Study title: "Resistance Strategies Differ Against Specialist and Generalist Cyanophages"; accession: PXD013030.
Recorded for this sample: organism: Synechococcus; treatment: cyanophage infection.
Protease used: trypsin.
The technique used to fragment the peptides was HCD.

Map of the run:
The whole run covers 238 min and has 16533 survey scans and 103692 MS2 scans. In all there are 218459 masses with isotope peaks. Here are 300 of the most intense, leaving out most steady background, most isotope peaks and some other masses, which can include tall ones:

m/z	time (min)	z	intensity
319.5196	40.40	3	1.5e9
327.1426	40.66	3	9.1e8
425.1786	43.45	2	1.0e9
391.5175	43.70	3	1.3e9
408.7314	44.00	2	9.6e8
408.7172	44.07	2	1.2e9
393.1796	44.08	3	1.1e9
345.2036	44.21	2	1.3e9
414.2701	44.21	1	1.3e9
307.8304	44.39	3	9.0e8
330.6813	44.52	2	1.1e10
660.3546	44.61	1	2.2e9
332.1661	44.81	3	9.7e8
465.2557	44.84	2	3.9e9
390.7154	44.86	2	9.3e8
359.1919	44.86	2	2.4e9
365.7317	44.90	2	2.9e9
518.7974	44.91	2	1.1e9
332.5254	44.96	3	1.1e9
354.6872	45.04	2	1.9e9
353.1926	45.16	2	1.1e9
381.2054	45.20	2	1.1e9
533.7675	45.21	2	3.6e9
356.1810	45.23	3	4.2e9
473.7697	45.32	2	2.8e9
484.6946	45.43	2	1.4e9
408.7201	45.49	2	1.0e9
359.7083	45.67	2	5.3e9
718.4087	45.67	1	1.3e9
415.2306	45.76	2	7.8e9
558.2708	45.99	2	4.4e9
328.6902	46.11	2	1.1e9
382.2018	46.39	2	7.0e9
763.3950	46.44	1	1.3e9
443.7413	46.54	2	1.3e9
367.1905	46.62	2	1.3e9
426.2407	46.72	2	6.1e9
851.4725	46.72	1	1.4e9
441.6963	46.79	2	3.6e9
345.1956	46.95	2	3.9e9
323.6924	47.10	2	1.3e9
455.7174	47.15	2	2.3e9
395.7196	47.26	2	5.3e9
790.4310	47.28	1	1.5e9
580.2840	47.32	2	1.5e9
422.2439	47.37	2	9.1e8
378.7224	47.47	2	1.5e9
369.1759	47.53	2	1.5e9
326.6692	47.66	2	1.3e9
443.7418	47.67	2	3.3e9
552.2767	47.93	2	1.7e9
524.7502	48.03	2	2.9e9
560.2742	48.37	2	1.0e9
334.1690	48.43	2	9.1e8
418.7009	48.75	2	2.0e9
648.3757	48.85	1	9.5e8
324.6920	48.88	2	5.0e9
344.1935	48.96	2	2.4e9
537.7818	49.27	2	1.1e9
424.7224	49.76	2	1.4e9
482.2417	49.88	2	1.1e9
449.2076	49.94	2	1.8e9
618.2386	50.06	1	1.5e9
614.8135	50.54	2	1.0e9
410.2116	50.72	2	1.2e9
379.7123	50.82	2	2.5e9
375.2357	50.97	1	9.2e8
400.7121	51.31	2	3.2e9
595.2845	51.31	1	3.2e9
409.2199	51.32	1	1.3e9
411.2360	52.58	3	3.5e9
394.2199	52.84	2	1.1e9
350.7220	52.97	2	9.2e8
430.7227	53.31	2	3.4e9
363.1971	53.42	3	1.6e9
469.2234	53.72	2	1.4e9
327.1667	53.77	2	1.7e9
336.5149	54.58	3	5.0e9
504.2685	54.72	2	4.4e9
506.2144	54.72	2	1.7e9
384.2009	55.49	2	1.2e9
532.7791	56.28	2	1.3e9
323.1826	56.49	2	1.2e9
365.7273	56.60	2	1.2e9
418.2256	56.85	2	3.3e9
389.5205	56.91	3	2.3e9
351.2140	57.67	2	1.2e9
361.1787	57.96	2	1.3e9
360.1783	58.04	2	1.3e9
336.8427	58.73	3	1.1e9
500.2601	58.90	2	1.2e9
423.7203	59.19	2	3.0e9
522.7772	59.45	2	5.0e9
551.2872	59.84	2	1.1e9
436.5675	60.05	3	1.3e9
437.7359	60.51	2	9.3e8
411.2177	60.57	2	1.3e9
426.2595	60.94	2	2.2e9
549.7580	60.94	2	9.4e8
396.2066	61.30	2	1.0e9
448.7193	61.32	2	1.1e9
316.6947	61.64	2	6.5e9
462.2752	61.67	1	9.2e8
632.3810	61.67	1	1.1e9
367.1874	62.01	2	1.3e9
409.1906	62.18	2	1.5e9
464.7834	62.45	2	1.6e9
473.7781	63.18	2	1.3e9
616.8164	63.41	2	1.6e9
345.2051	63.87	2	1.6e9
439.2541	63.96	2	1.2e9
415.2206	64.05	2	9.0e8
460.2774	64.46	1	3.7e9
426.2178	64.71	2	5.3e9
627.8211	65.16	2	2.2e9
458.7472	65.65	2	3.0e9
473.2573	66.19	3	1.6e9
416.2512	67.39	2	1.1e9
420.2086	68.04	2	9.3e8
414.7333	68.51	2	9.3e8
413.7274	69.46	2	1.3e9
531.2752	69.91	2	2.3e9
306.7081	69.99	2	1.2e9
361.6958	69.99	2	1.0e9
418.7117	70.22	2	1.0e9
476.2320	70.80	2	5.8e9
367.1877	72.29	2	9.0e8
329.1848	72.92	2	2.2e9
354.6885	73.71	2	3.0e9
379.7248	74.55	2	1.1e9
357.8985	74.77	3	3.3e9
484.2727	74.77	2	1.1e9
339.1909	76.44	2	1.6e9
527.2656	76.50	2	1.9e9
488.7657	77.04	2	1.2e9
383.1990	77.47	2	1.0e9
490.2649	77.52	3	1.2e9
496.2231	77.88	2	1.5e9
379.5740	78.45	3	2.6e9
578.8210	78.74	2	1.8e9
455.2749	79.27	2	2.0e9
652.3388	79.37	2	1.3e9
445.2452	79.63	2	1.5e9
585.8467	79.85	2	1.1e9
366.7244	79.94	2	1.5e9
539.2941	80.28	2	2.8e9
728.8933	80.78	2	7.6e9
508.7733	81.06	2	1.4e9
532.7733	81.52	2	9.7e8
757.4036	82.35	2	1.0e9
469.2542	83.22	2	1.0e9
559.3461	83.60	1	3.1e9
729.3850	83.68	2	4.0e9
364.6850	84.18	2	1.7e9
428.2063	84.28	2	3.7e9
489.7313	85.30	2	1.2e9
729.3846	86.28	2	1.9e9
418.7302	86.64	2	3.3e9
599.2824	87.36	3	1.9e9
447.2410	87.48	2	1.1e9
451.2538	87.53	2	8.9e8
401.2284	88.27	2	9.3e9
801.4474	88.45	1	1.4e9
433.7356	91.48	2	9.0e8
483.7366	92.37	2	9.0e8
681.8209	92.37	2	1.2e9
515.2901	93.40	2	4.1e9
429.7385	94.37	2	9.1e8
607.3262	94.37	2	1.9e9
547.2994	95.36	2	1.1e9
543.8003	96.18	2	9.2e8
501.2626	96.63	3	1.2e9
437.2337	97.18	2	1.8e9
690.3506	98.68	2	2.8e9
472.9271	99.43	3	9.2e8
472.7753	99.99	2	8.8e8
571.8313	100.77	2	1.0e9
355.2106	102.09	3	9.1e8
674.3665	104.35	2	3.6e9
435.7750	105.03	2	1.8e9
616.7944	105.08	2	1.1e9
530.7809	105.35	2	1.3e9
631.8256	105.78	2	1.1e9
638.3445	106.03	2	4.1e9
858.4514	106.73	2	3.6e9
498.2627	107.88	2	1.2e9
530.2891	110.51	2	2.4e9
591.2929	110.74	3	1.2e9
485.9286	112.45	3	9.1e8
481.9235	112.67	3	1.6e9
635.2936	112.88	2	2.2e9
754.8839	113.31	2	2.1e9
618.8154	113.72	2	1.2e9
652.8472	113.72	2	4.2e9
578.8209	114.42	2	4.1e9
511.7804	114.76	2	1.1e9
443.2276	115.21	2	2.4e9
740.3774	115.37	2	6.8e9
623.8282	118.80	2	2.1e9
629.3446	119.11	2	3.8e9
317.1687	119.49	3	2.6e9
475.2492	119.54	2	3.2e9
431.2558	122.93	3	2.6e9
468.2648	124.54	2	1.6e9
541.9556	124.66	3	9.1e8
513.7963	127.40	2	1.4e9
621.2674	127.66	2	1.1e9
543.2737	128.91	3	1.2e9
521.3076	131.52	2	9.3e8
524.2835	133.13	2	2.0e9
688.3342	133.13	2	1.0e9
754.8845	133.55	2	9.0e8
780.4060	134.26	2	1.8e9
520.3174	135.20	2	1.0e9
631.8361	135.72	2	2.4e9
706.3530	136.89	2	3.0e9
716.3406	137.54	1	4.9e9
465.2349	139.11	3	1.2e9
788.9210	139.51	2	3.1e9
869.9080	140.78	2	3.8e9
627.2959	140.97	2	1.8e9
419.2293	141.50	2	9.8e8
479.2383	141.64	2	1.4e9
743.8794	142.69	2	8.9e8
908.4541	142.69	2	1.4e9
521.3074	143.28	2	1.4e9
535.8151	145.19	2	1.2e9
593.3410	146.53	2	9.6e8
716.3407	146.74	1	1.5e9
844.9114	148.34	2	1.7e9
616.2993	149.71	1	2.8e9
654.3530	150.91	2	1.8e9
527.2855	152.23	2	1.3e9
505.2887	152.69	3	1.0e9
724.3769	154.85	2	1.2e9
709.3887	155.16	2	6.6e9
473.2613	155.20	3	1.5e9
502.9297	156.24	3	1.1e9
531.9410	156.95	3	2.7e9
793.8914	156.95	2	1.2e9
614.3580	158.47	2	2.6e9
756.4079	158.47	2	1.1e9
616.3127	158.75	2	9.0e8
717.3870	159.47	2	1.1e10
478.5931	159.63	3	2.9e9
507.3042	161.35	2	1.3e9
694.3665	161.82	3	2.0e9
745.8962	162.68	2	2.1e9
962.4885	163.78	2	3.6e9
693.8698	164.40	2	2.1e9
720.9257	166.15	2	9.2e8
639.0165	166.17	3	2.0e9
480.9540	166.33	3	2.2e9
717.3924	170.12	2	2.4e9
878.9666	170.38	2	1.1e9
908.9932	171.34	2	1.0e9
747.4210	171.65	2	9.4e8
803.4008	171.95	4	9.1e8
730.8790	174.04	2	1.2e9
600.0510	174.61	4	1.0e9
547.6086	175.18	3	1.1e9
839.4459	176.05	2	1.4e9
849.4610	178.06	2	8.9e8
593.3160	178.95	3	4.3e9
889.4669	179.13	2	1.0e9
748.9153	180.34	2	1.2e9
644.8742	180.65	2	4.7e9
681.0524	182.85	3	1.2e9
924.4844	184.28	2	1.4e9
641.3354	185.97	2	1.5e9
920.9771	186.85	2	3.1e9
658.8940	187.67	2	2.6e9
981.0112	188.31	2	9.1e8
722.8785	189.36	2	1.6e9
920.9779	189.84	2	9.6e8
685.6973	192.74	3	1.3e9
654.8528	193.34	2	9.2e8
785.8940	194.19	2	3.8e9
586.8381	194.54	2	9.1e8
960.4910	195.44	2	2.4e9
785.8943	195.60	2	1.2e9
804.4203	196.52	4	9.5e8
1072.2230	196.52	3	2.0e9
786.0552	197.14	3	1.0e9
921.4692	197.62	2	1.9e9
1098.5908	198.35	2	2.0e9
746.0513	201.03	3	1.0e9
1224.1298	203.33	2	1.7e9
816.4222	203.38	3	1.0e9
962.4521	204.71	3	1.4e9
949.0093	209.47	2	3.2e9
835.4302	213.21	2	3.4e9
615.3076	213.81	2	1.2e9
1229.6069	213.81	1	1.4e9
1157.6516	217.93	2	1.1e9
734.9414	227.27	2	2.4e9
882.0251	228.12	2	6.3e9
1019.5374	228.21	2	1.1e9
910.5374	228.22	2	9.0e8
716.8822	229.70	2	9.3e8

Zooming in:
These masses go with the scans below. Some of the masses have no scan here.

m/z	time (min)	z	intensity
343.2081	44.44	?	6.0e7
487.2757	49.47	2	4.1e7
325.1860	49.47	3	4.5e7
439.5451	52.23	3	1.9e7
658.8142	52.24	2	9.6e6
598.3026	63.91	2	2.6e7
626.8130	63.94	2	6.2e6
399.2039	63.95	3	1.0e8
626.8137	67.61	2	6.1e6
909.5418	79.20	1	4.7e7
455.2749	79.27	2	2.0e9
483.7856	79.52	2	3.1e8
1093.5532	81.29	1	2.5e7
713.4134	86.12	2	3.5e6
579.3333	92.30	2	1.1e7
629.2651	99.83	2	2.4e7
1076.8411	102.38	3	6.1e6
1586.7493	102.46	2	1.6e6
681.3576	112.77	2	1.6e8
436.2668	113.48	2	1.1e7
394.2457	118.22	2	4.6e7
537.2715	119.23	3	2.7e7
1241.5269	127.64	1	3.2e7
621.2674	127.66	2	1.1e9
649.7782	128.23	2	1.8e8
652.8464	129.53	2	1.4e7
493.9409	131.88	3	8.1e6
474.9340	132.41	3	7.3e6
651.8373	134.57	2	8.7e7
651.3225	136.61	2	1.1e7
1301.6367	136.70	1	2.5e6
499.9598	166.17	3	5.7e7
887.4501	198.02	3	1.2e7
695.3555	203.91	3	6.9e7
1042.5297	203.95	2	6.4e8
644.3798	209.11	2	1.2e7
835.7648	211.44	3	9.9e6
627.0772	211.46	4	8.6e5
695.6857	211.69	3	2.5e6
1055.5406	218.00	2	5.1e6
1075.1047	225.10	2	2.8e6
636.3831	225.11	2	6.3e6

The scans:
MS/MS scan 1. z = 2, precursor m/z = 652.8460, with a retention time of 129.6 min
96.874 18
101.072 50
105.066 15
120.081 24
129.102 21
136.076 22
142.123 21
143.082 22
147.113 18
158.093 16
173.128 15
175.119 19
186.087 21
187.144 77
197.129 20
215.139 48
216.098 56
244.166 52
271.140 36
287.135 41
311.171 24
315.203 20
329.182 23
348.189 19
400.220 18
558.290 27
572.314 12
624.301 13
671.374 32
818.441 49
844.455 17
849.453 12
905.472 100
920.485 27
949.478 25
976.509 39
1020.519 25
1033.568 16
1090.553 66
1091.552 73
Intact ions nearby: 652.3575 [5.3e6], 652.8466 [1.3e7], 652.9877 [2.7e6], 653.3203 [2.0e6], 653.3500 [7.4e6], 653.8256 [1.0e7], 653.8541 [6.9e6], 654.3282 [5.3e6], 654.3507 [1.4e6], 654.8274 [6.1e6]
Fragment matches: 147.113: y1; 244.166: y2; 315.203: y3; 558.290: y5; 671.374: y6; 818.441: y7; 905.472: y8; 976.509: y9; 1090.553: y10; 215.139: b2; 329.182: b3; 400.220: b4; 129.102: y1-H2O; 197.129: b2-H2O; 311.171: b3-H2O; 187.144: a2; 158.093: int(NA-CO); 186.087: int(NA); 348.189: int(SFI); 120.081: immonium F
Putative peptide: LTNASFINEAPK
Estimated probability: 0.99
Next best: none in contention
Further peaks fit a co-eluting peptide: SQAASDLMQSIR (2+, m/z 653.83): 175.119: y1; 216.098: b2; 287.135: b3; 949.478: y8; 1020.519: y9; 1091.552: y10

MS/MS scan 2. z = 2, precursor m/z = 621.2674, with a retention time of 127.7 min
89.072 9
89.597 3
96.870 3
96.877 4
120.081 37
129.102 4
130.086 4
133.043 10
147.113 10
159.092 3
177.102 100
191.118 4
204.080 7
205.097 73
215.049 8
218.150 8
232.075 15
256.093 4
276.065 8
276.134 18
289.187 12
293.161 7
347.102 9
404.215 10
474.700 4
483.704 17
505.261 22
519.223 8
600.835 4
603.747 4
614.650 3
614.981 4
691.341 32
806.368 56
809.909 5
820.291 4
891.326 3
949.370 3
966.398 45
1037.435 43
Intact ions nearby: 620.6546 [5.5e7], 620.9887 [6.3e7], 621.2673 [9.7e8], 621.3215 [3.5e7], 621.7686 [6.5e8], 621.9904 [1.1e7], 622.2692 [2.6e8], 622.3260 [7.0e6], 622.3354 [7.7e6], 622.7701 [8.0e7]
Fragment matches: 147.113: y1; 218.150: y2; 289.187: y3; 404.215: y4; 505.261: y5; 691.341: y6; 806.368: y7; 966.398: y8; 483.704: y8^2; 1037.435: y9; 519.223: y9^2; 205.097: b2; 276.134: b3; 129.102: y1-H2O; 130.086: y1-NH3; 949.370: y8-NH3; 474.700: y8-H2O^2; 177.102: a2; 204.080: int(AC[Carbamidomethyl]-CO); 232.075: int(AC[Carbamidomethyl]); 276.065: int(C[Carbamidomethyl]D); 347.102: int(AC[Carbamidomethyl]D); 120.081: immonium F; 133.043: immonium C(cam); 159.092: immonium W
Putative peptide: GFAC[Carbamidomethyl]DWTDAAK
Estimated probability: 0.99
Next best: none in contention

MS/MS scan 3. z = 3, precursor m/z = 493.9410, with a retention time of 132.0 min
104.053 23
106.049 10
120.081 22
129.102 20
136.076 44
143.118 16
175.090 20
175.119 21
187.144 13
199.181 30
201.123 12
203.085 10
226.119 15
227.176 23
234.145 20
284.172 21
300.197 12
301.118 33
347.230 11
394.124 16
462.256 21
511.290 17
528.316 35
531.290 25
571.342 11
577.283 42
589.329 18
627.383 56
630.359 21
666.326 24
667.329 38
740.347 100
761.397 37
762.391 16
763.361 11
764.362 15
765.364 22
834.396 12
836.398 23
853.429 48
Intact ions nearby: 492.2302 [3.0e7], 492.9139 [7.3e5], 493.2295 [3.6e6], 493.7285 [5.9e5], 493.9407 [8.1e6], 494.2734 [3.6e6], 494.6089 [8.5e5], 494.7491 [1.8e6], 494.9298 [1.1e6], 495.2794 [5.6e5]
Fragment matches: 234.145: y2; 347.230: y3; 462.256: y4; 577.283: y5; 740.347: y6; 853.429: y7; 528.316: b5; 627.383: b6; 129.102: y1-H2O; 836.398: y7-NH3; 226.119: b2-NH3; 511.290: b5-NH3; 201.123: int(LS); 394.124: int(YDD); 136.076: immonium Y
Putative peptide: GK[Carbamidomethyl]ATLVIYDDLSK
Estimated probability: 0.55
Next best: [Carbamidomethyl]-GKATLVIYDDLSK (confidence 0.15)

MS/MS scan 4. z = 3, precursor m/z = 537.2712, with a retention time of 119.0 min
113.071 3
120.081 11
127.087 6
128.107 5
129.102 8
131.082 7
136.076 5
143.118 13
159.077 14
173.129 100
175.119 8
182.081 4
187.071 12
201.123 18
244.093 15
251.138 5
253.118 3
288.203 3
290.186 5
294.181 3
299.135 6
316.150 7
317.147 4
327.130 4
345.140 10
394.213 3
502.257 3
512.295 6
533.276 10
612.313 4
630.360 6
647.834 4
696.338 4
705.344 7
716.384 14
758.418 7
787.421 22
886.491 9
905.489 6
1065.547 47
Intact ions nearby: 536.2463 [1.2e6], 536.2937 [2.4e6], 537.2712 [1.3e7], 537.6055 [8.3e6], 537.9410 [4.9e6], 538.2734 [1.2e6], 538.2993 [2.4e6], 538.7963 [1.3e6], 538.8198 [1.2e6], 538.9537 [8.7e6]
Fragment matches: 131.082: y3^2; 716.384: y8; 129.102: y1-H2O; 290.186: a3; 120.081: immonium F
Putative peptide: FIGSGMGKDLAEAAGGK with an M+1 precursor
Estimated probability: 0.40
Next best: TGGVMFRGSGSATPQR with an M+1 precursor (confidence 0.05)

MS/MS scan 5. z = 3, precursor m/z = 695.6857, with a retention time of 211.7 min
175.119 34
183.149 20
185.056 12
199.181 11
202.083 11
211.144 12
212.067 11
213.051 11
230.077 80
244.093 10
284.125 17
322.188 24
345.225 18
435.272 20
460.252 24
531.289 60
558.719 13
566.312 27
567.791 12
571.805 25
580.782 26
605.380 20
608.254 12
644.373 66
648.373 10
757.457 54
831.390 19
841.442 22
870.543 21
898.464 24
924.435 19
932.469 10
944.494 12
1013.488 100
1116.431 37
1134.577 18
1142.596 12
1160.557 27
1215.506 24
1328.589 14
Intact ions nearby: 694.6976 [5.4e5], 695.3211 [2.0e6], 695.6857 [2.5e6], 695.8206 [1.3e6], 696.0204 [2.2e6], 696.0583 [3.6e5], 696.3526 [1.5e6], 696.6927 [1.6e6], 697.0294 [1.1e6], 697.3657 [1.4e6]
Fragment matches: 175.119: y1; 345.225: y3; 460.252: y4; 531.289: y5; 644.373: y6; 757.457: y7; 870.543: y8; 1116.431: b11; 1215.506: b12; 1328.589: b13; 284.125: int(PAD)
Putative peptide: LN[Deamidated]TEGDDSPADVLILADVAR
Estimated probability: 0.80
Next best: none in contention

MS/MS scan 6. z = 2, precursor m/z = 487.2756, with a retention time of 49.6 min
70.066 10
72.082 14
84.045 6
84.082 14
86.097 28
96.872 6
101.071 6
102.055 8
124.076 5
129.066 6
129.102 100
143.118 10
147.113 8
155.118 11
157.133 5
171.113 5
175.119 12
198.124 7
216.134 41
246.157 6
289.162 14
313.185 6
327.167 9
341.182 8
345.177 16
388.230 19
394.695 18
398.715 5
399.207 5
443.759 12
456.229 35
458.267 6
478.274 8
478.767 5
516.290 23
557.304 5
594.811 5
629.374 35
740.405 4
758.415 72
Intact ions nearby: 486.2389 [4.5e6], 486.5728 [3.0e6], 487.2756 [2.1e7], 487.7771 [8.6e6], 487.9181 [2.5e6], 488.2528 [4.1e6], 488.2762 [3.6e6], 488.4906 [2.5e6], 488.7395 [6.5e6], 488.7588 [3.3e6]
Fragment matches: 175.119: y1; 289.162: y3; 388.230: y4; 516.290: y5; 629.374: y6; 758.415: y7; 443.759: y8^2; 216.134: b2; 345.177: b3; 740.405: y7-H2O; 198.124: b2-H2O; 327.167: b3-H2O; 478.274: parent-H2O^2; 478.767: parent-NH3^2; 72.082: immonium V; 84.045: immonium E-H2O; 84.082: immonium K-NH3; 86.097: immonium L/I; 101.071: immonium Q; 102.055: immonium E
Putative peptide: SKELQVGGR
Estimated probability: 0.99
Next best: none in contention

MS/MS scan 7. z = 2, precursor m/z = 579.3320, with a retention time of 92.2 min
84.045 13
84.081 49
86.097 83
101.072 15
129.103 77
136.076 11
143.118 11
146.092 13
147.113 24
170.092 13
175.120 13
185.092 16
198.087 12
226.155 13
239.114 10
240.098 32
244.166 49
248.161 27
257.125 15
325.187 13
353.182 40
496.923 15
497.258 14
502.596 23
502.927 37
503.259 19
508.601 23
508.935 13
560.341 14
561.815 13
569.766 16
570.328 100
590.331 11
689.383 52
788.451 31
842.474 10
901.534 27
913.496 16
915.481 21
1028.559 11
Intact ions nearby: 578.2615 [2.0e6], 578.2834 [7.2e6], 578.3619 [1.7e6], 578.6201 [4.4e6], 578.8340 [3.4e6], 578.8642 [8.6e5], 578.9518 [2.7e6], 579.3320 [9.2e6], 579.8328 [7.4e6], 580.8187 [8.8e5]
Fragment matches: 147.113: y1; 248.161: y2; 560.341: y5; 689.383: y6; 788.451: y7; 901.534: y8; 257.125: b2; 129.103: y1-H2O; 239.114: b2-H2O; 240.098: b2-NH3; 353.182: b3-NH3; 101.072: a1; 570.328: parent-H2O^2; 84.045: immonium E-H2O; 84.081: immonium K-NH3; 86.097: immonium L/I
Putative peptide: QQLVEQAITK
Estimated probability: 0.99
Next best: none in contention

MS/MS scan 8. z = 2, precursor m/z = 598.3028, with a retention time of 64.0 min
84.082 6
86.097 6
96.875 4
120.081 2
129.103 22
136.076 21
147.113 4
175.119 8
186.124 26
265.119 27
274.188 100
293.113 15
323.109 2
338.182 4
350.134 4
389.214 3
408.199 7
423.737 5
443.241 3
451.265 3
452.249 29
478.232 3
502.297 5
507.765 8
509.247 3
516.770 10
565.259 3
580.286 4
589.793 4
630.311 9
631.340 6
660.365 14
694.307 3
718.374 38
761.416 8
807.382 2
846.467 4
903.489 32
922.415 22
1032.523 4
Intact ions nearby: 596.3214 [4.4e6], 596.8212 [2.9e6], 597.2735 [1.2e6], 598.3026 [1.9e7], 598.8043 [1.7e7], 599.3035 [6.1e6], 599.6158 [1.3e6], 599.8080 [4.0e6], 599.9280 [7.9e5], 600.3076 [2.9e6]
Fragment matches: 175.119: y1; 274.188: y2; 389.214: y3; 502.297: y4; 631.340: y5; 718.374: y6; 846.467: y7; 423.737: y7^2; 903.489: y8; 452.249: y8^2; 1032.523: y9; 516.770: y9^2; 293.113: b2; 350.134: b3; 478.232: b4; 565.259: b5; 694.307: b6; 807.382: b7; 922.415: b8; 443.241: y8-H2O^2; 507.765: y9-H2O^2; 265.119: a2; 589.793: parent-NH3^2; 186.124: int(GK); 84.082: immonium K-NH3; 86.097: immonium L/I; 136.076: immonium Y
Putative peptide: YEGKSELDVR
Estimated probability: 0.99
Next best: none in contention

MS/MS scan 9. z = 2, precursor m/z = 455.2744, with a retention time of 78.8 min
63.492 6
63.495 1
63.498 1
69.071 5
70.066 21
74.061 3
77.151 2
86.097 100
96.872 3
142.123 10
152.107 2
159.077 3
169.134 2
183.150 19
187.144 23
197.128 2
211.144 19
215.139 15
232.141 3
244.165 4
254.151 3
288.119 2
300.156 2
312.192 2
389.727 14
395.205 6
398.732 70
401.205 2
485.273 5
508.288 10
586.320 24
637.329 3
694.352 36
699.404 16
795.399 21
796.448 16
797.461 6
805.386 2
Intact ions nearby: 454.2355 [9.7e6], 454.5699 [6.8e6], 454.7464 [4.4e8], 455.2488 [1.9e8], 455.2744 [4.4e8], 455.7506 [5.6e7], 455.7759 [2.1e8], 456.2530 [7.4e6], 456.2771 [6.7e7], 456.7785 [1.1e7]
Fragment matches: 244.165: y2; 485.273: y5; 586.320: y6; 699.404: y7; 398.732: y8^2; 211.144: b2; 389.727: y8-H2O^2; 183.150: a2; 159.077: int(TG); 312.192: int(PLT); 70.066: immonium P; 74.061: immonium T; 86.097: immonium L/I
Putative peptide: IPLTGPSPK
Estimated probability: 0.99
Next best: none in contention
Further peaks fit a co-eluting peptide: ITGELYGR (2+, m/z 454.75): 215.139: b2; 232.141: y2; 395.205: y3; 401.205: b4; 508.288: y4; 637.329: y5; 694.352: y6; 795.399: y7

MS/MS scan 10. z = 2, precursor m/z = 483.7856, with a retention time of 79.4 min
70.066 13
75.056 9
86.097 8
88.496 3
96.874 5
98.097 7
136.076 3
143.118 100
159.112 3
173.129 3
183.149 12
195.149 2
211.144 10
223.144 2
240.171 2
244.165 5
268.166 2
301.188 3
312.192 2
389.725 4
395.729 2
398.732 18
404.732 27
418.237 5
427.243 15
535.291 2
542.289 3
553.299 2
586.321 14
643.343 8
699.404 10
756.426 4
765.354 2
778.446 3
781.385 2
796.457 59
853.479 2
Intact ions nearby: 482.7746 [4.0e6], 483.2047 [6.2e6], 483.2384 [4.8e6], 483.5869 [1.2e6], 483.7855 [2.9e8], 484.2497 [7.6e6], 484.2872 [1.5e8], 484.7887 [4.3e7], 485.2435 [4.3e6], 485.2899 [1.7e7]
Against scan 9, the neutral mass is about 57.02 Da heavier. Shared peaks include that scan's y2, y6, y7 and y8^2. Shifted by that mass: that scan's b2 to 268.166.
Fragment matches: 244.165: y2; 586.321: y6; 699.404: y7; 796.457: y8; 398.732: y8^2; 268.166: b2; 778.446: y8-H2O; 389.725: y8-H2O^2; 143.118: a1; 240.171: a2; 183.149: int(PL-CO); 211.144: int(PL); 312.192: int(PLT); 553.299: int(PLTGPS); 70.066: immonium P; 86.097: immonium L/I
Putative peptide: [Carbamidomethyl]-IPLTGPSPK
Estimated probability: 0.70
Next best: none in contention

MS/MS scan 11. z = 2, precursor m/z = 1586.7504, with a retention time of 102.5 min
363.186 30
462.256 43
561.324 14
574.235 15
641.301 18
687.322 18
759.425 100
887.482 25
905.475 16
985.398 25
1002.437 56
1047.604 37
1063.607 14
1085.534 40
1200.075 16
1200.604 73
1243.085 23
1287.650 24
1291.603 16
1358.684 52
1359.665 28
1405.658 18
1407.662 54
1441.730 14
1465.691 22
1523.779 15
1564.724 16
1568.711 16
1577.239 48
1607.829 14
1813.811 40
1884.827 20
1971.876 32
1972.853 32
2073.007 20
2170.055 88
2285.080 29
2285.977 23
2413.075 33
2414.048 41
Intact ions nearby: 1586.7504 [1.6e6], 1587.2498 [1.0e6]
Fragment matches: 363.186: y3; 462.256: y4; 561.324: y5; 759.425: y7; 887.482: y8; 1200.604: y11; 1287.650: y12; 1358.684: y13; 2073.007: y20; 2170.055: y21; 1085.534: y21^2; 1243.085: y24^2; 1407.662: y27^2; 574.235: b5; 687.322: b6; 1002.437: b9; 1813.811: b17; 1884.827: b18; 1971.876: b19; 2413.075: b23; 985.398: b9-NH3; 1577.239: parent-H2O^2
Putative peptide: IEDSEISNNPPGSTKEDASPSEQPTVVSEK with an M+1 precursor
Estimated probability: 0.90
Next best: none in contention

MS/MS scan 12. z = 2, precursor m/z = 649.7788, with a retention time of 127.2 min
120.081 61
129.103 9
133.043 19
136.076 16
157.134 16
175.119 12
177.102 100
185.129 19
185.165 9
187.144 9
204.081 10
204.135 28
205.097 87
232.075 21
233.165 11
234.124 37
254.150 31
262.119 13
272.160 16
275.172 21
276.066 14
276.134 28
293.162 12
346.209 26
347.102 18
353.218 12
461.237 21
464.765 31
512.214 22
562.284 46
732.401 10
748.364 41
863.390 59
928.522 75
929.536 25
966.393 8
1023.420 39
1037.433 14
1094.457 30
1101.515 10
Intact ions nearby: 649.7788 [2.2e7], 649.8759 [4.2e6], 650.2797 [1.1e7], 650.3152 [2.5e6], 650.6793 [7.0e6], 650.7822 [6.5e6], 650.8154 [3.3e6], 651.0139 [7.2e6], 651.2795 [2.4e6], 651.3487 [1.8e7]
Fragment matches: -
Putative peptide: unidentified

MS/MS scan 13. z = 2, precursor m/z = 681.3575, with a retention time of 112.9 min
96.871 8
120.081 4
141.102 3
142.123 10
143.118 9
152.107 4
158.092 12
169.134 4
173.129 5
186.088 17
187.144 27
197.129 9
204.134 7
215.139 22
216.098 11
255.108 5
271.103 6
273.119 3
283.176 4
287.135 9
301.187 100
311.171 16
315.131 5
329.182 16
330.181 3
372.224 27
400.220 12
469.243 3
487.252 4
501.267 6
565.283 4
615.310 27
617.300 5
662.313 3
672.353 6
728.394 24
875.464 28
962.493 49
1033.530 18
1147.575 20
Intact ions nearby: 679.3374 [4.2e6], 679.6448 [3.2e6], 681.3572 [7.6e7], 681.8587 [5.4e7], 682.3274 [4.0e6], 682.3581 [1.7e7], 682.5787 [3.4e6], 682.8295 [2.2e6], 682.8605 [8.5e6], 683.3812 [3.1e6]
Fragment matches: -
Putative peptide: no peptide assigned

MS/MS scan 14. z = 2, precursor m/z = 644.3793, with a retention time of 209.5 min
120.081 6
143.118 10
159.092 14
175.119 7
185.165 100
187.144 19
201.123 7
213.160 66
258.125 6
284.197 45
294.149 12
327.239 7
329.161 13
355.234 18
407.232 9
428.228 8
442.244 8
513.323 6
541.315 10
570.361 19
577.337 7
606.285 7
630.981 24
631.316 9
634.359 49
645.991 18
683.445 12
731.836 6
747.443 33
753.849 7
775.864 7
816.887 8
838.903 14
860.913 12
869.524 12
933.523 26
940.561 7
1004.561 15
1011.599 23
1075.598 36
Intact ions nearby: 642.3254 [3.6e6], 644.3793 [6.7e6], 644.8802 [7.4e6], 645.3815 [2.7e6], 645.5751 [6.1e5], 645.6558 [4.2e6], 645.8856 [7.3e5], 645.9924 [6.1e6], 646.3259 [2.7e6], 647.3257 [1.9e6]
Fragment matches: 294.149: y2; 407.232: y3; 577.337: y5; 634.359: y6; 747.443: y7; 933.523: y8; 1004.561: y9; 1075.598: y10; 213.160: b2; 284.197: b3; 355.234: b4; 541.315: b5; 570.361: y6-CH4SO; 683.445: y7-CH4SO; 869.524: y8-CH4SO; 940.561: y9-CH4SO; 1011.599: y10-CH4SO; 185.165: a2; 327.239: a4; 258.125: int(AW); 329.161: int(AAW); 428.228: int(AWIG); 442.244: int(IAAW); 159.092: immonium W
Putative peptide: VIAAWIGGLLM[Oxidation]K
Estimated probability: 0.99
Next best: none in contention

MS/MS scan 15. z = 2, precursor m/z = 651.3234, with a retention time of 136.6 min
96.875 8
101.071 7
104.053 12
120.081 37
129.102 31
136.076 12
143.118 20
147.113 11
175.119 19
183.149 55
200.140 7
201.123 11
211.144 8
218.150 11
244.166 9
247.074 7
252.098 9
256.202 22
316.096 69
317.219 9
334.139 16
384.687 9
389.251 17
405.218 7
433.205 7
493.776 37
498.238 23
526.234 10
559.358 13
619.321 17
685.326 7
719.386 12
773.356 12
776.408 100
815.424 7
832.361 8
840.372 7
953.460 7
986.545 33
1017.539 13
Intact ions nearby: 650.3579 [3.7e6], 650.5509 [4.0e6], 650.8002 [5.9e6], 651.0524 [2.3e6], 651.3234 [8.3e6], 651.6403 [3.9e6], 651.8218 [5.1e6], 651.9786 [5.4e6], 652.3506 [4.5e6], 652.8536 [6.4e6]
Fragment matches: 175.119: y1; 389.251: y3; 559.358: y5; 719.386: y6; 776.408: y7; 986.545: y9; 493.776: y9^2; 316.096: b3; 526.234: b5; 252.098: b3-CH4SO; 498.238: a5; 619.321: parent-CH4SO^2; 183.149: int(PI-CO); 201.123: int(VT); 211.144: int(PI); 101.071: immonium Q; 104.053: immonium M
Putative peptide: [Gln->pyro-Glu]-QGM[Oxidation]PIGC[Carbamidomethyl]AVTLR
Estimated probability: 0.99
Next best: none in contention

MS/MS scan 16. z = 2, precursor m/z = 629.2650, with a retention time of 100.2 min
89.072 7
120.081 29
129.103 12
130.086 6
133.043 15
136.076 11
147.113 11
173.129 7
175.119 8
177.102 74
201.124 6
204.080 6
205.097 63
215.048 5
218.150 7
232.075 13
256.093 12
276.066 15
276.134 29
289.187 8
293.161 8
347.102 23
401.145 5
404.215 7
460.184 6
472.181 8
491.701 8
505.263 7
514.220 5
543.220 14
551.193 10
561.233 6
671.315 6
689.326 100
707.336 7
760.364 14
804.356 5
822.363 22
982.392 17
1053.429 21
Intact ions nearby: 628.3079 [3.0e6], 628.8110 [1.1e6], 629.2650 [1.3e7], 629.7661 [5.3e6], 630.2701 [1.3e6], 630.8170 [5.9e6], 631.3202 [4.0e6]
Relative to scan 2, this peptide measures about 16.00 Da heavier. Shared peaks include that scan's b2, b3, y1, y2, y3, y4 and y5. Shifted by that mass, divided by the ion's charge: scan 2's y6 to 707.336, y7 to 822.363, y8 to 982.392, y8^2 to 491.701, y9 to 1053.429.
Fragment matches: 147.113: y1; 218.150: y2; 289.187: y3; 404.215: y4; 505.263: y5; 707.336: y6; 822.363: y7; 982.392: y8; 491.701: y8^2; 1053.429: y9; 205.097: b2; 276.134: b3; 551.193: b5; 129.103: y1-H2O; 130.086: y1-NH3; 201.124: y2-NH3; 689.326: y6-H2O; 804.356: y7-H2O; 177.102: a2; 204.080: int(AC[Carbamidomethyl]-CO); 232.075: int(AC[Carbamidomethyl]); 276.066: int(C[Carbamidomethyl]D); 347.102: int(AC[Carbamidomethyl]D); 120.081: immonium F; 133.043: immonium C(cam)
Putative peptide: GFAC[Carbamidomethyl]DW[Oxidation]TDAAK
Estimated probability: 0.90
Next best: none in contention

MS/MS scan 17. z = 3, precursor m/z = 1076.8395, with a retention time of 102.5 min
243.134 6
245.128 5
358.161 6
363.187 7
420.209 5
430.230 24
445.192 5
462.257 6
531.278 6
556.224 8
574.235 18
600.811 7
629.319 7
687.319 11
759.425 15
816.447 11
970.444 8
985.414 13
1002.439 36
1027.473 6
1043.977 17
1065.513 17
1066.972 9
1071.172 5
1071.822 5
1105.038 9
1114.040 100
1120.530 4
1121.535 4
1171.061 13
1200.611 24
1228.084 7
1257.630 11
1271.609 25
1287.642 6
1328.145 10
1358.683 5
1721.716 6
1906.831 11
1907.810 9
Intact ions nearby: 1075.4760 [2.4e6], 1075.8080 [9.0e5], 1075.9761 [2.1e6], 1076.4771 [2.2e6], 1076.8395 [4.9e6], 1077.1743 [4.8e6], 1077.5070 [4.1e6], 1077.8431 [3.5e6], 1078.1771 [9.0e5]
Fragment matches: 363.187: y3; 462.257: y4; 759.425: y7; 1200.611: y11; 600.811: y11^2; 1287.642: y12; 1358.683: y13; 1065.513: y20^2; 1114.040: y21^2; 1171.061: y22^2; 1228.084: y23^2; 1271.609: y24^2; 1328.145: y25^2; 243.134: b2; 358.161: b3; 445.192: b4; 574.235: b5; 687.319: b6; 1002.439: b9; 1105.038: y21-H2O^2; 556.224: b5-H2O; 985.414: b9-NH3; 1071.172: parent-NH3^3
Putative peptide: IEDSEISNNPPGSTK[Carbamidomethyl]EDASPSEQPTVVSEK
Estimated probability: 0.45
Next best: IEDSEISNNPPGSTKED[Carbamidomethyl]ASPSEQPTVVSEK (confidence 0.10); IEDSEISNNPPGSTKE[Carbamidomethyl]DASPSEQPTVVSEK (confidence 0.10)

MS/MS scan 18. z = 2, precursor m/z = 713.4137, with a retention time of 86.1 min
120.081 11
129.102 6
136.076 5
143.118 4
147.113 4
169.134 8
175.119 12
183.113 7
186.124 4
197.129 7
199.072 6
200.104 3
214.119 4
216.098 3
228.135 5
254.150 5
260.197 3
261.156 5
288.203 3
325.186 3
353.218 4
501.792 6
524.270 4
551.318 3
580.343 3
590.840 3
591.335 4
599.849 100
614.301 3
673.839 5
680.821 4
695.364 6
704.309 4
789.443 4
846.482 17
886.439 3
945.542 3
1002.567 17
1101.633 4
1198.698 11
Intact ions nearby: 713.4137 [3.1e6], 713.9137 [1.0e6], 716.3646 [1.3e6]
Fragment matches: 175.119: y1; 789.443: y7; 846.482: y8; 945.542: y9; 1002.567: y10; 501.792: y10^2; 1101.633: y11; 551.318: y11^2; 1198.698: y12; 599.849: y12^2; 228.135: b3; 325.186: b4; 580.343: b7; 590.840: y12-H2O^2; 591.335: y12-NH3^2; 169.134: int(PV-CO); 197.129: int(PV); 214.119: int(GVG); 254.150: int(PVG); 353.218: int(PVGV)
Putative peptide: GGIPVGVGQGTTVKR
Estimated probability: 0.99
Next best: none in contention

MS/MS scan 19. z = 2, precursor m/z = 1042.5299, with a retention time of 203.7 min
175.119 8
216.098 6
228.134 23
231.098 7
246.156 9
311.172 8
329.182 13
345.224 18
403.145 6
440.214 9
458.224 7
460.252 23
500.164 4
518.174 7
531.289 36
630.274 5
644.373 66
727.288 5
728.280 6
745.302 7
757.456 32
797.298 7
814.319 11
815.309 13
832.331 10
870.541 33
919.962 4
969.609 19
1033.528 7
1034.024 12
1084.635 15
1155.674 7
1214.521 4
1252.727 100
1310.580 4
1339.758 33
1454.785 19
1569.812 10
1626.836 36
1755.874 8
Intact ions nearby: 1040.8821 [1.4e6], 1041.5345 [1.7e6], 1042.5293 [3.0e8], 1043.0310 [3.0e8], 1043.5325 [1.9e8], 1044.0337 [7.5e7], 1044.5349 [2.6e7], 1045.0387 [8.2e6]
Fragment matches: 175.119: y1; 246.156: y2; 345.224: y3; 460.252: y4; 531.289: y5; 644.373: y6; 757.456: y7; 870.541: y8; 969.609: y9; 1084.635: y10; 1155.674: y11; 1252.727: y12; 1339.758: y13; 1454.785: y14; 1569.812: y15; 1626.836: y16; 1755.874: y17; 228.134: b2; 329.182: b3; 458.224: b4; 630.274: b6; 745.302: b7; 832.331: b8; 1214.521: b12; 919.962: y18-H2O^2; 311.172: b3-H2O; 440.214: b4-H2O; 727.288: b7-H2O; 728.280: b7-NH3; 814.319: b8-H2O; 815.309: b8-NH3; 1310.580: b13-NH3; 1033.528: parent-H2O^2; 1034.024: parent-NH3^2; 216.098: int(NT); 231.098: int(TE); 403.145: int(TEGD)
Putative peptide: LNTEGDDSPADVLILADVAR
Estimated probability: 0.99
Next best: none in contention

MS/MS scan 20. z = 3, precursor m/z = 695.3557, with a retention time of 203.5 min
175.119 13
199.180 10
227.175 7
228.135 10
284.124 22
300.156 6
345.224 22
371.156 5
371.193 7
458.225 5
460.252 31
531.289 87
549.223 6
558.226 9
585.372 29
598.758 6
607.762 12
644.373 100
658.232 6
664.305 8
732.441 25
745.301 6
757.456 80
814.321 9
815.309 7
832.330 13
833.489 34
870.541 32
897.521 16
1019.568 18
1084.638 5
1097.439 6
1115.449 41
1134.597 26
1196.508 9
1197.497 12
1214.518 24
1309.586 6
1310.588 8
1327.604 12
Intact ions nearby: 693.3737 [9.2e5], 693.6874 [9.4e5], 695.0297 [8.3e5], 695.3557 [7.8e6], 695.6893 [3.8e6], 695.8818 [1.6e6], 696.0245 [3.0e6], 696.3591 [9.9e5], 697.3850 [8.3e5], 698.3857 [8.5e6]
Same neutral mass as scan 19, at another charge and at about the same time. Shared peaks include that scan's y1, y3, y4, y5, y6, y7, y8 and y10.
Fragment matches: 175.119: y1; 345.224: y3; 460.252: y4; 531.289: y5; 644.373: y6; 757.456: y7; 870.541: y8; 1084.638: y10; 228.135: b2; 458.225: b4; 745.301: b7; 832.330: b8; 1115.449: b11; 1214.518: b12; 1327.604: b13; 814.321: b8-H2O; 815.309: b8-NH3; 1097.439: b11-H2O; 1196.508: b12-H2O; 1197.497: b12-NH3; 1309.586: b13-H2O; 1310.588: b13-NH3; 199.180: int(LI-CO); 227.175: int(LI); 284.124: int(PAD); 300.156: int(LAD); 371.156: int(DSPA)
Putative peptide: LNTEGDDSPADVLILADVAR
Estimated probability: 0.99
Next best: none in contention
Further peaks fit a co-eluting peptide: AAIDWTFPITVR (2+, m/z 695.38): 371.193: b4; 585.372: y5; 732.441: y6; 833.489: y7; 1019.568: y8; 1134.597: y9

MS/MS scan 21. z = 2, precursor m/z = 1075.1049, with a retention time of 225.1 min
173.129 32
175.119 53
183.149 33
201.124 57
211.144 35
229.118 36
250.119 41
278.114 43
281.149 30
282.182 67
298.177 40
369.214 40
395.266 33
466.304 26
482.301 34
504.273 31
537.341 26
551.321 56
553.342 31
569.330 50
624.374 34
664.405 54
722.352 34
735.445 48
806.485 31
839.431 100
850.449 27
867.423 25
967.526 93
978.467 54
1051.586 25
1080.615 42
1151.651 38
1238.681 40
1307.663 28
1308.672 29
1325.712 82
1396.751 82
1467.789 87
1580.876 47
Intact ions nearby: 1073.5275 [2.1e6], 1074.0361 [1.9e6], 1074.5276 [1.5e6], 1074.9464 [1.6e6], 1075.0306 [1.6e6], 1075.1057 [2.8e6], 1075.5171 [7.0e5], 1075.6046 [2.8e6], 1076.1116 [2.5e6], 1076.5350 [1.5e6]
Fragment matches: 281.149: y2; 839.431: y7; 967.526: y8; 1080.615: y9; 1151.651: y10; 1238.681: y11; 1325.712: y12; 1396.751: y13; 1467.789: y14; 1580.876: y15; 201.124: b2; 569.330: b6; 551.321: b6-H2O; 664.405: b7-H2O; 735.445: b8-H2O; 806.485: b9-H2O; 1051.586: b12-H2O; 173.129: a2; 183.149: int(PL-CO); 211.144: int(PL); 250.119: int(NY-CO); 278.114: int(NY); 282.182: int(PLA); 298.177: int(SPL); 369.214: int(SPLA); 395.266: int(PLAL); 466.304: int(PLALA); 537.341: int(PLALAA); 722.352: int(PVTFNY)
Putative peptide: TVSPLALAASSAIKPVTFNYV
Estimated probability: 0.99
Next best: none in contention

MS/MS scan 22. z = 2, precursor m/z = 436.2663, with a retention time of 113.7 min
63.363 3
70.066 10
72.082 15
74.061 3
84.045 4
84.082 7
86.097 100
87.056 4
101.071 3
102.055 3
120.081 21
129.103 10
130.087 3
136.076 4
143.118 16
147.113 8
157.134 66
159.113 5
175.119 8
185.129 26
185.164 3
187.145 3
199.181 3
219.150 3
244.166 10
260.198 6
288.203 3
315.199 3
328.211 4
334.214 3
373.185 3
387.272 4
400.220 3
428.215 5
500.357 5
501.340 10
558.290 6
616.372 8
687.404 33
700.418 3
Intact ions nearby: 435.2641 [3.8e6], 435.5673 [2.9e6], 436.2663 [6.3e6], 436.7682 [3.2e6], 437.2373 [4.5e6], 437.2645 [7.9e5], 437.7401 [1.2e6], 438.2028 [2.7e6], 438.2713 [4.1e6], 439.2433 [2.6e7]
Fragment matches: 147.113: y1; 260.198: y2; 501.340: y5; 616.372: y6; 687.404: y7; 185.129: b2; 129.103: y1-H2O; 130.087: y1-NH3; 157.134: a2; 84.082: immonium K-NH3; 86.097: immonium L/I
Putative peptide: ALADAGLLK
Estimated probability: 0.99
Next best: none in contention

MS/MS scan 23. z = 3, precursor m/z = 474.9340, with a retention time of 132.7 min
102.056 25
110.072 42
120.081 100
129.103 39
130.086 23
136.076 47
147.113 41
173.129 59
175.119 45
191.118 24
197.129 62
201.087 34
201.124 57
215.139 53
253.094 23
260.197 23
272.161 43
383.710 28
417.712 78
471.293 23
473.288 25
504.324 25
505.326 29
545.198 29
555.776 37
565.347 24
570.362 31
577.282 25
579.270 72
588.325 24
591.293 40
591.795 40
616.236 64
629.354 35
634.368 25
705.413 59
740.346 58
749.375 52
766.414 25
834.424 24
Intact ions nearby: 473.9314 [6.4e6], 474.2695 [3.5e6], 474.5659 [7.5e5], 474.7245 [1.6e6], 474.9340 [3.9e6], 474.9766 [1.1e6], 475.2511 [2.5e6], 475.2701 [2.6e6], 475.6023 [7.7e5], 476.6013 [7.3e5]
Fragment matches: 147.113: y1; 577.282: y5; 740.346: y6; 471.293: b5; 570.362: b6; 129.103: y1-H2O; 130.086: y1-NH3; 120.081: b3-H2O^2; 136.076: immonium Y
Putative peptide: GKATLVIYDDLSK
Estimated probability: 0.90
Next best: none in contention
Further peaks fit a co-eluting peptide: HDYEAVASDAAHGLFHR (4+, m/z 474.72): 175.119: y1; 253.094: b2; 545.198: b4; 616.236: b5; 629.354: y5; 766.414: y6

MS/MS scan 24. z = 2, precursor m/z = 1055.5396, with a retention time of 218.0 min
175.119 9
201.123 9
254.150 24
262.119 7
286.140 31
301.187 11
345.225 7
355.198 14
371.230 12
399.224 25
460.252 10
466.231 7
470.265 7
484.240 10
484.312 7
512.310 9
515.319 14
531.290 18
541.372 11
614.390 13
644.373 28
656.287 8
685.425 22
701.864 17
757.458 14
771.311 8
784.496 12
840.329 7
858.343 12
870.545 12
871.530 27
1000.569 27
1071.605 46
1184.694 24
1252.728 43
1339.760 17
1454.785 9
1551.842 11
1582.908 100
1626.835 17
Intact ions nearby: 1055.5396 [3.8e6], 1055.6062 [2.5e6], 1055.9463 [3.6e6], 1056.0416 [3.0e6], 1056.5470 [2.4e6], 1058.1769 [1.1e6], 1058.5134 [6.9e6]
Relative to scan 20, the neutral mass is about 26.02 Da heavier. Recurring here: scan 20's y1, y3, y4, y5, y6, y7 and y8. Shifted by that mass: scan 20's b2 to 254.150, b4 to 484.240, b7 to 771.311, b8 to 858.343.
Fragment matches: 175.119: y1; 345.225: y3; 460.252: y4; 531.290: y5; 644.373: y6; 757.458: y7; 870.545: y8; 1252.728: y12; 1339.760: y13; 1454.785: y14; 1626.835: y16; 254.150: b2; 355.198: b3; 484.240: b4; 656.287: b6; 771.311: b7; 858.343: b8; 466.231: b4-H2O; 286.140: int(ADV); 399.224: int(ADVL)
Putative peptide: [Delta:H(2)C(2)]-LNTEGDDSPADVLILADVAR
Estimated probability: 0.85
Next best: none in contention

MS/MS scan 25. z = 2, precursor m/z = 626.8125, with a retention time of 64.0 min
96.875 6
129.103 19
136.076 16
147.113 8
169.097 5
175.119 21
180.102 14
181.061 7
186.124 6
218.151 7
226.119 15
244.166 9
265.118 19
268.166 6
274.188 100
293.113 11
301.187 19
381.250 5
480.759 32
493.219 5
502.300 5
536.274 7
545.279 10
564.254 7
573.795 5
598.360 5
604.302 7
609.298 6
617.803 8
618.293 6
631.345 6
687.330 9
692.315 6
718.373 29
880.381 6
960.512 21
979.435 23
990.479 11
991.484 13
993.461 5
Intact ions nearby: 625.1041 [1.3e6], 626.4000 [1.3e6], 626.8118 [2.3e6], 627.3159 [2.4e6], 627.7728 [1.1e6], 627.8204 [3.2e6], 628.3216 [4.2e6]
Against scan 8, the neutral mass is about 57.02 Da heavier. Recurring here: that scan's b2, y1, y2, y4, y5 and y6. Moved by the same mass, divided by the ion's charge: scan 8's b8 to 979.435, y8 to 960.512, y8^2 to 480.759, y9^2 to 545.279.
Fragment matches: 175.119: y1; 274.188: y2; 502.300: y4; 631.345: y5; 718.373: y6; 960.512: y8; 480.759: y8^2; 545.279: y9^2; 293.113: b2; 979.435: b8; 536.274: y9-H2O^2; 265.118: a2; 617.803: parent-H2O^2; 618.293: parent-NH3^2; 136.076: immonium Y
Putative peptide: YEGK[Carbamidomethyl]SELDVR
Estimated probability: 0.75
Next best: none in contention

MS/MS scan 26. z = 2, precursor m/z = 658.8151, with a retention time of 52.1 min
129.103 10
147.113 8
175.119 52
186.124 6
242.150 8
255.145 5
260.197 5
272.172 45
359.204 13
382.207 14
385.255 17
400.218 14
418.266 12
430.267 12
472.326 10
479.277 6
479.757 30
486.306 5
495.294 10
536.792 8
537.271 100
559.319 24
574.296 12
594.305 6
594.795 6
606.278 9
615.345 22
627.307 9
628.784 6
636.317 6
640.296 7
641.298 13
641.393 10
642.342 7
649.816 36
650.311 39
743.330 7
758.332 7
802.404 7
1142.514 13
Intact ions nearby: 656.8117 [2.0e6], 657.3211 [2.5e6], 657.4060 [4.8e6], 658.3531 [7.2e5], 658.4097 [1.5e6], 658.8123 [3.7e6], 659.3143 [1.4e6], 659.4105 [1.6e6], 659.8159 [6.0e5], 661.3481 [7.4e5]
Fragment matches: 175.119: y1; 574.296: y5; 802.404: y7; 479.757: y8^2; 537.271: y9^2; 743.330: b7; 1142.514: b11; 649.816: parent-H2O^2
Putative peptide: AGDDRVEQAAER
Estimated probability: 0.99
Next best: none in contention

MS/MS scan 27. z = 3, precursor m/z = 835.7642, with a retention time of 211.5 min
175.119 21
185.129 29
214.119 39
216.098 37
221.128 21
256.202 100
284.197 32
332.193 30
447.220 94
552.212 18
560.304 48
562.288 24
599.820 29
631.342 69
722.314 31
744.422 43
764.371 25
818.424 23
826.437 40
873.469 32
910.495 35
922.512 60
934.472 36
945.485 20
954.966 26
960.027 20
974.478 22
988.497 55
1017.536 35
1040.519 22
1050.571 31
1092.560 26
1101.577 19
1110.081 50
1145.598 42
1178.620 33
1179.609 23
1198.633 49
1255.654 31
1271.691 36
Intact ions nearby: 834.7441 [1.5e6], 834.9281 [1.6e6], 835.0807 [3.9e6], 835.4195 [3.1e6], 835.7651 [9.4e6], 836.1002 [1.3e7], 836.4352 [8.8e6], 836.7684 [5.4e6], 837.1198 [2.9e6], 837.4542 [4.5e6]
Fragment matches: 175.119: y1; 922.512: y8; 1050.571: y10; 1178.620: y11; 954.966: y18^2; 185.129: b2
Putative peptide: ALLEAVINDADAMQGAPELSIAHR
Estimated probability: 0.90
Next best: none in contention

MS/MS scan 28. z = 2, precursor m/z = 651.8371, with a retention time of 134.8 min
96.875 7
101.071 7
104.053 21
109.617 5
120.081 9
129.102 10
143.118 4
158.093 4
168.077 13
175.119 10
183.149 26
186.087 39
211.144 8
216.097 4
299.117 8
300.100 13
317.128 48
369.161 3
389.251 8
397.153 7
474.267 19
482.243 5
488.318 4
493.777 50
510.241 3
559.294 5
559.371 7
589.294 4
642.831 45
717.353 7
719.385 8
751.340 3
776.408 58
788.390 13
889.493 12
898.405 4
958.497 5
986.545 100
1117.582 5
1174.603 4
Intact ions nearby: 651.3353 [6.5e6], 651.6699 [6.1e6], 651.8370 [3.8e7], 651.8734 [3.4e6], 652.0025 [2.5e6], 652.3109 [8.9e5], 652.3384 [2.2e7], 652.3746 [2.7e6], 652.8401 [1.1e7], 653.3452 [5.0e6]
Against scan 15, the neutral mass is about 1.03 Da heavier. The peaks in common include that scan's y1, y3, y6, y7, y9 and y9^2. Shifted by that mass: that scan's b3 to 317.128.
Fragment matches: 175.119: y1; 389.251: y3; 488.318: y4; 719.385: y6; 776.408: y7; 889.493: y8; 986.545: y9; 493.777: y9^2; 1117.582: y10; 559.294: y10^2; 1174.603: y11; 186.087: b2; 317.128: b3; 168.077: b2-H2O; 299.117: b3-H2O; 300.100: b3-NH3; 397.153: b4-NH3; 510.241: b5-NH3; 101.071: a1; 158.093: a2; 642.831: parent-H2O^2; 183.149: int(PI-CO); 211.144: int(PI); 104.053: immonium M
Putative peptide: QGMPIGC[Carbamidomethyl]AVTLR
Estimated probability: 0.99
Next best: none in contention

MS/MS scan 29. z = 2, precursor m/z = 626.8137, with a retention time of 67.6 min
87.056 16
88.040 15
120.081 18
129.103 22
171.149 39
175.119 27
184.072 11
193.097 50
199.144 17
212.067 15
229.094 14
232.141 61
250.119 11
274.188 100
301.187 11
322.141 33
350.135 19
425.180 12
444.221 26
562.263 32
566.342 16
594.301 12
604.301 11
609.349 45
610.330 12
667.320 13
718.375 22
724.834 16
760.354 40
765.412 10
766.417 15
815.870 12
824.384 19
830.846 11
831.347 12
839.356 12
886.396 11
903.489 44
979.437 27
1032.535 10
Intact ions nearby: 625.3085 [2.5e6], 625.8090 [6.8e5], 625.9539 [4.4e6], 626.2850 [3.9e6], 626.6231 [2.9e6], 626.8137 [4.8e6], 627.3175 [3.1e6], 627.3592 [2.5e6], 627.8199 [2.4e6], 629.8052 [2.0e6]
Relative to scan 8, the neutral mass is about 57.02 Da heavier. The peaks in common include that scan's y1, y2, y6, y8 and y9. Moved by the same mass: that scan's b2 to 350.135, b8 to 979.437.
Fragment matches: 175.119: y1; 274.188: y2; 718.375: y6; 903.489: y8; 1032.535: y9; 350.135: b2; 979.437: b8; 193.097: a1; 322.141: a2; 88.040: immonium D
Putative peptide: [Carbamidomethyl]-YEGKSELDVR
Estimated probability: 0.80
Next best: none in contention

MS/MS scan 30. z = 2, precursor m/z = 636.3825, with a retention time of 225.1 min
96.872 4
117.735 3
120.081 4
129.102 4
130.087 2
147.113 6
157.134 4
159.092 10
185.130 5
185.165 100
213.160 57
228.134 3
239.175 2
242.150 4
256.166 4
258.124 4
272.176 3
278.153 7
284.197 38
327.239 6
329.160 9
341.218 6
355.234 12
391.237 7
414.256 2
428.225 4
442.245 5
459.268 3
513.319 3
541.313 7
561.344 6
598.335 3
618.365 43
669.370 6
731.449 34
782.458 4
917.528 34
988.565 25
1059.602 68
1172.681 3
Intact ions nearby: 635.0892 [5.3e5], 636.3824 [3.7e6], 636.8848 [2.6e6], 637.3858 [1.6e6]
Relative to scan 14, this peptide measures about 15.99 Da lighter. The peaks in common include scan 14's b2, b3, b4 and b5. Moved by the same mass: scan 14's y2 to 278.153, y3 to 391.237, y5 to 561.344, y6 to 618.365, y7 to 731.449.
Fragment matches: 147.113: y1; 278.153: y2; 391.237: y3; 561.344: y5; 618.365: y6; 731.449: y7; 917.528: y8; 459.268: y8^2; 988.565: y9; 1059.602: y10; 1172.681: y11; 213.160: b2; 284.197: b3; 355.234: b4; 541.313: b5; 129.102: y1-H2O; 130.087: y1-NH3; 185.165: a2; 327.239: a4; 513.319: a5; 157.134: int(IA-CO); 185.130: int(IA); 228.134: int(IGG); 256.166: int(IAA); 258.124: int(AW); 329.160: int(AAW); 341.218: int(IGGL); 442.245: int(IAAW); 159.092: immonium W
Putative peptide: VIAAWIGGLLMK
Estimated probability: 0.99
Next best: none in contention

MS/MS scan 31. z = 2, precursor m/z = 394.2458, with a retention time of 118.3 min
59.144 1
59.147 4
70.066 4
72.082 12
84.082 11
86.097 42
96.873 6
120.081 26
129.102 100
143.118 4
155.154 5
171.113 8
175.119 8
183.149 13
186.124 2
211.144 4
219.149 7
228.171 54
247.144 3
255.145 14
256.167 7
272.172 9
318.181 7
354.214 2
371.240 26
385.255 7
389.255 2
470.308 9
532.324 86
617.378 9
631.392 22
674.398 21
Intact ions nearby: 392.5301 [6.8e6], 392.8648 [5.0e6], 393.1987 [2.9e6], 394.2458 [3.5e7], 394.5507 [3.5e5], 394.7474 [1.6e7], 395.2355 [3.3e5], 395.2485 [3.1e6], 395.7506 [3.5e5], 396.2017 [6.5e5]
Fragment matches: -
Putative peptide: unidentified

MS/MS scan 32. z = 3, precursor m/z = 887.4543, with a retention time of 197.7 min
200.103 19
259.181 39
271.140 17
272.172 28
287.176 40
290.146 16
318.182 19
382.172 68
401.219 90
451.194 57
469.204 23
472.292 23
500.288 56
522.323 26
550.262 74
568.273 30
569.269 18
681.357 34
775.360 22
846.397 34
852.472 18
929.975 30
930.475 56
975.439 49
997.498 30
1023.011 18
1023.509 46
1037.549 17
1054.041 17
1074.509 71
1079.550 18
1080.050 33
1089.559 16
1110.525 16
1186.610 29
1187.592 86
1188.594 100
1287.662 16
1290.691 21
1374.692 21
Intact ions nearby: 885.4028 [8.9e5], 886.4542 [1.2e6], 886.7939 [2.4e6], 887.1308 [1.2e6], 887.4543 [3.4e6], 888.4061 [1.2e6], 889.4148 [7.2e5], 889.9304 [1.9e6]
Fragment matches: -
Putative peptide: unassigned

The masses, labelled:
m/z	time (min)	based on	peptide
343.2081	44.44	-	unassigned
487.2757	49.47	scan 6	SKELQVGGR
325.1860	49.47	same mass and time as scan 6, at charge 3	SKELQVGGR
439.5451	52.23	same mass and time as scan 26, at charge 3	AGDDRVEQAAER
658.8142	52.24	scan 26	AGDDRVEQAAER
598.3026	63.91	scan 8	YEGKSELDVR
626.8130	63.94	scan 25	YEGK[Carbamidomethyl]SELDVR (uncertain)
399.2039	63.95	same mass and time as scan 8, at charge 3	YEGKSELDVR
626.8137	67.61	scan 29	[Carbamidomethyl]-YEGKSELDVR (uncertain)
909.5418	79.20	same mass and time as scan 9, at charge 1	IPLTGPSPK
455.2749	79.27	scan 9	IPLTGPSPK
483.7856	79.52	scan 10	[Carbamidomethyl]-IPLTGPSPK (uncertain)
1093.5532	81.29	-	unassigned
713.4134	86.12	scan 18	GGIPVGVGQGTTVKR
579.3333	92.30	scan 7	QQLVEQAITK
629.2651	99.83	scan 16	GFAC[Carbamidomethyl]DW[Oxidation]TDAAK
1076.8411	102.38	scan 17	IEDSEISNNPPGSTK[Carbamidomethyl]EDASPSEQPTVVSEK (only a guess)
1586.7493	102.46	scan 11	IEDSEISNNPPGSTKEDASPSEQPTVVSEK with an M+1 precursor
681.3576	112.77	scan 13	unassigned
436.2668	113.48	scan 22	ALADAGLLK
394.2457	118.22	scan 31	unassigned
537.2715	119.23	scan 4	FIGSGMGKDLAEAAGGK with an M+1 precursor (only a guess)
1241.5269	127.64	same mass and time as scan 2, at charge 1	GFAC[Carbamidomethyl]DWTDAAK
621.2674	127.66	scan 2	GFAC[Carbamidomethyl]DWTDAAK
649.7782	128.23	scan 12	unassigned
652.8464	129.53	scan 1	LTNASFINEAPK
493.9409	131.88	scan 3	GK[Carbamidomethyl]ATLVIYDDLSK (uncertain)
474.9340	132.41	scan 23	GKATLVIYDDLSK
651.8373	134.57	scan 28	QGMPIGC[Carbamidomethyl]AVTLR
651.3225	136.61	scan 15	[Gln->pyro-Glu]-QGM[Oxidation]PIGC[Carbamidomethyl]AVTLR
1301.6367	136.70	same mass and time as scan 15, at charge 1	[Gln->pyro-Glu]-QGM[Oxidation]PIGC[Carbamidomethyl]AVTLR
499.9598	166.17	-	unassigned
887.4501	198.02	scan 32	unassigned
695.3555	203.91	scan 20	LNTEGDDSPADVLILADVAR
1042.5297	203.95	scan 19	LNTEGDDSPADVLILADVAR
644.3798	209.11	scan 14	VIAAWIGGLLM[Oxidation]K
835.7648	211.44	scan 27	ALLEAVINDADAMQGAPELSIAHR
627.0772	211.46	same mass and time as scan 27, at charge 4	ALLEAVINDADAMQGAPELSIAHR
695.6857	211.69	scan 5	LN[Deamidated]TEGDDSPADVLILADVAR (uncertain)
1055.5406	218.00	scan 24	[Delta:H(2)C(2)]-LNTEGDDSPADVLILADVAR
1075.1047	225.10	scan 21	TVSPLALAASSAIKPVTFNYV
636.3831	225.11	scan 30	VIAAWIGGLLMK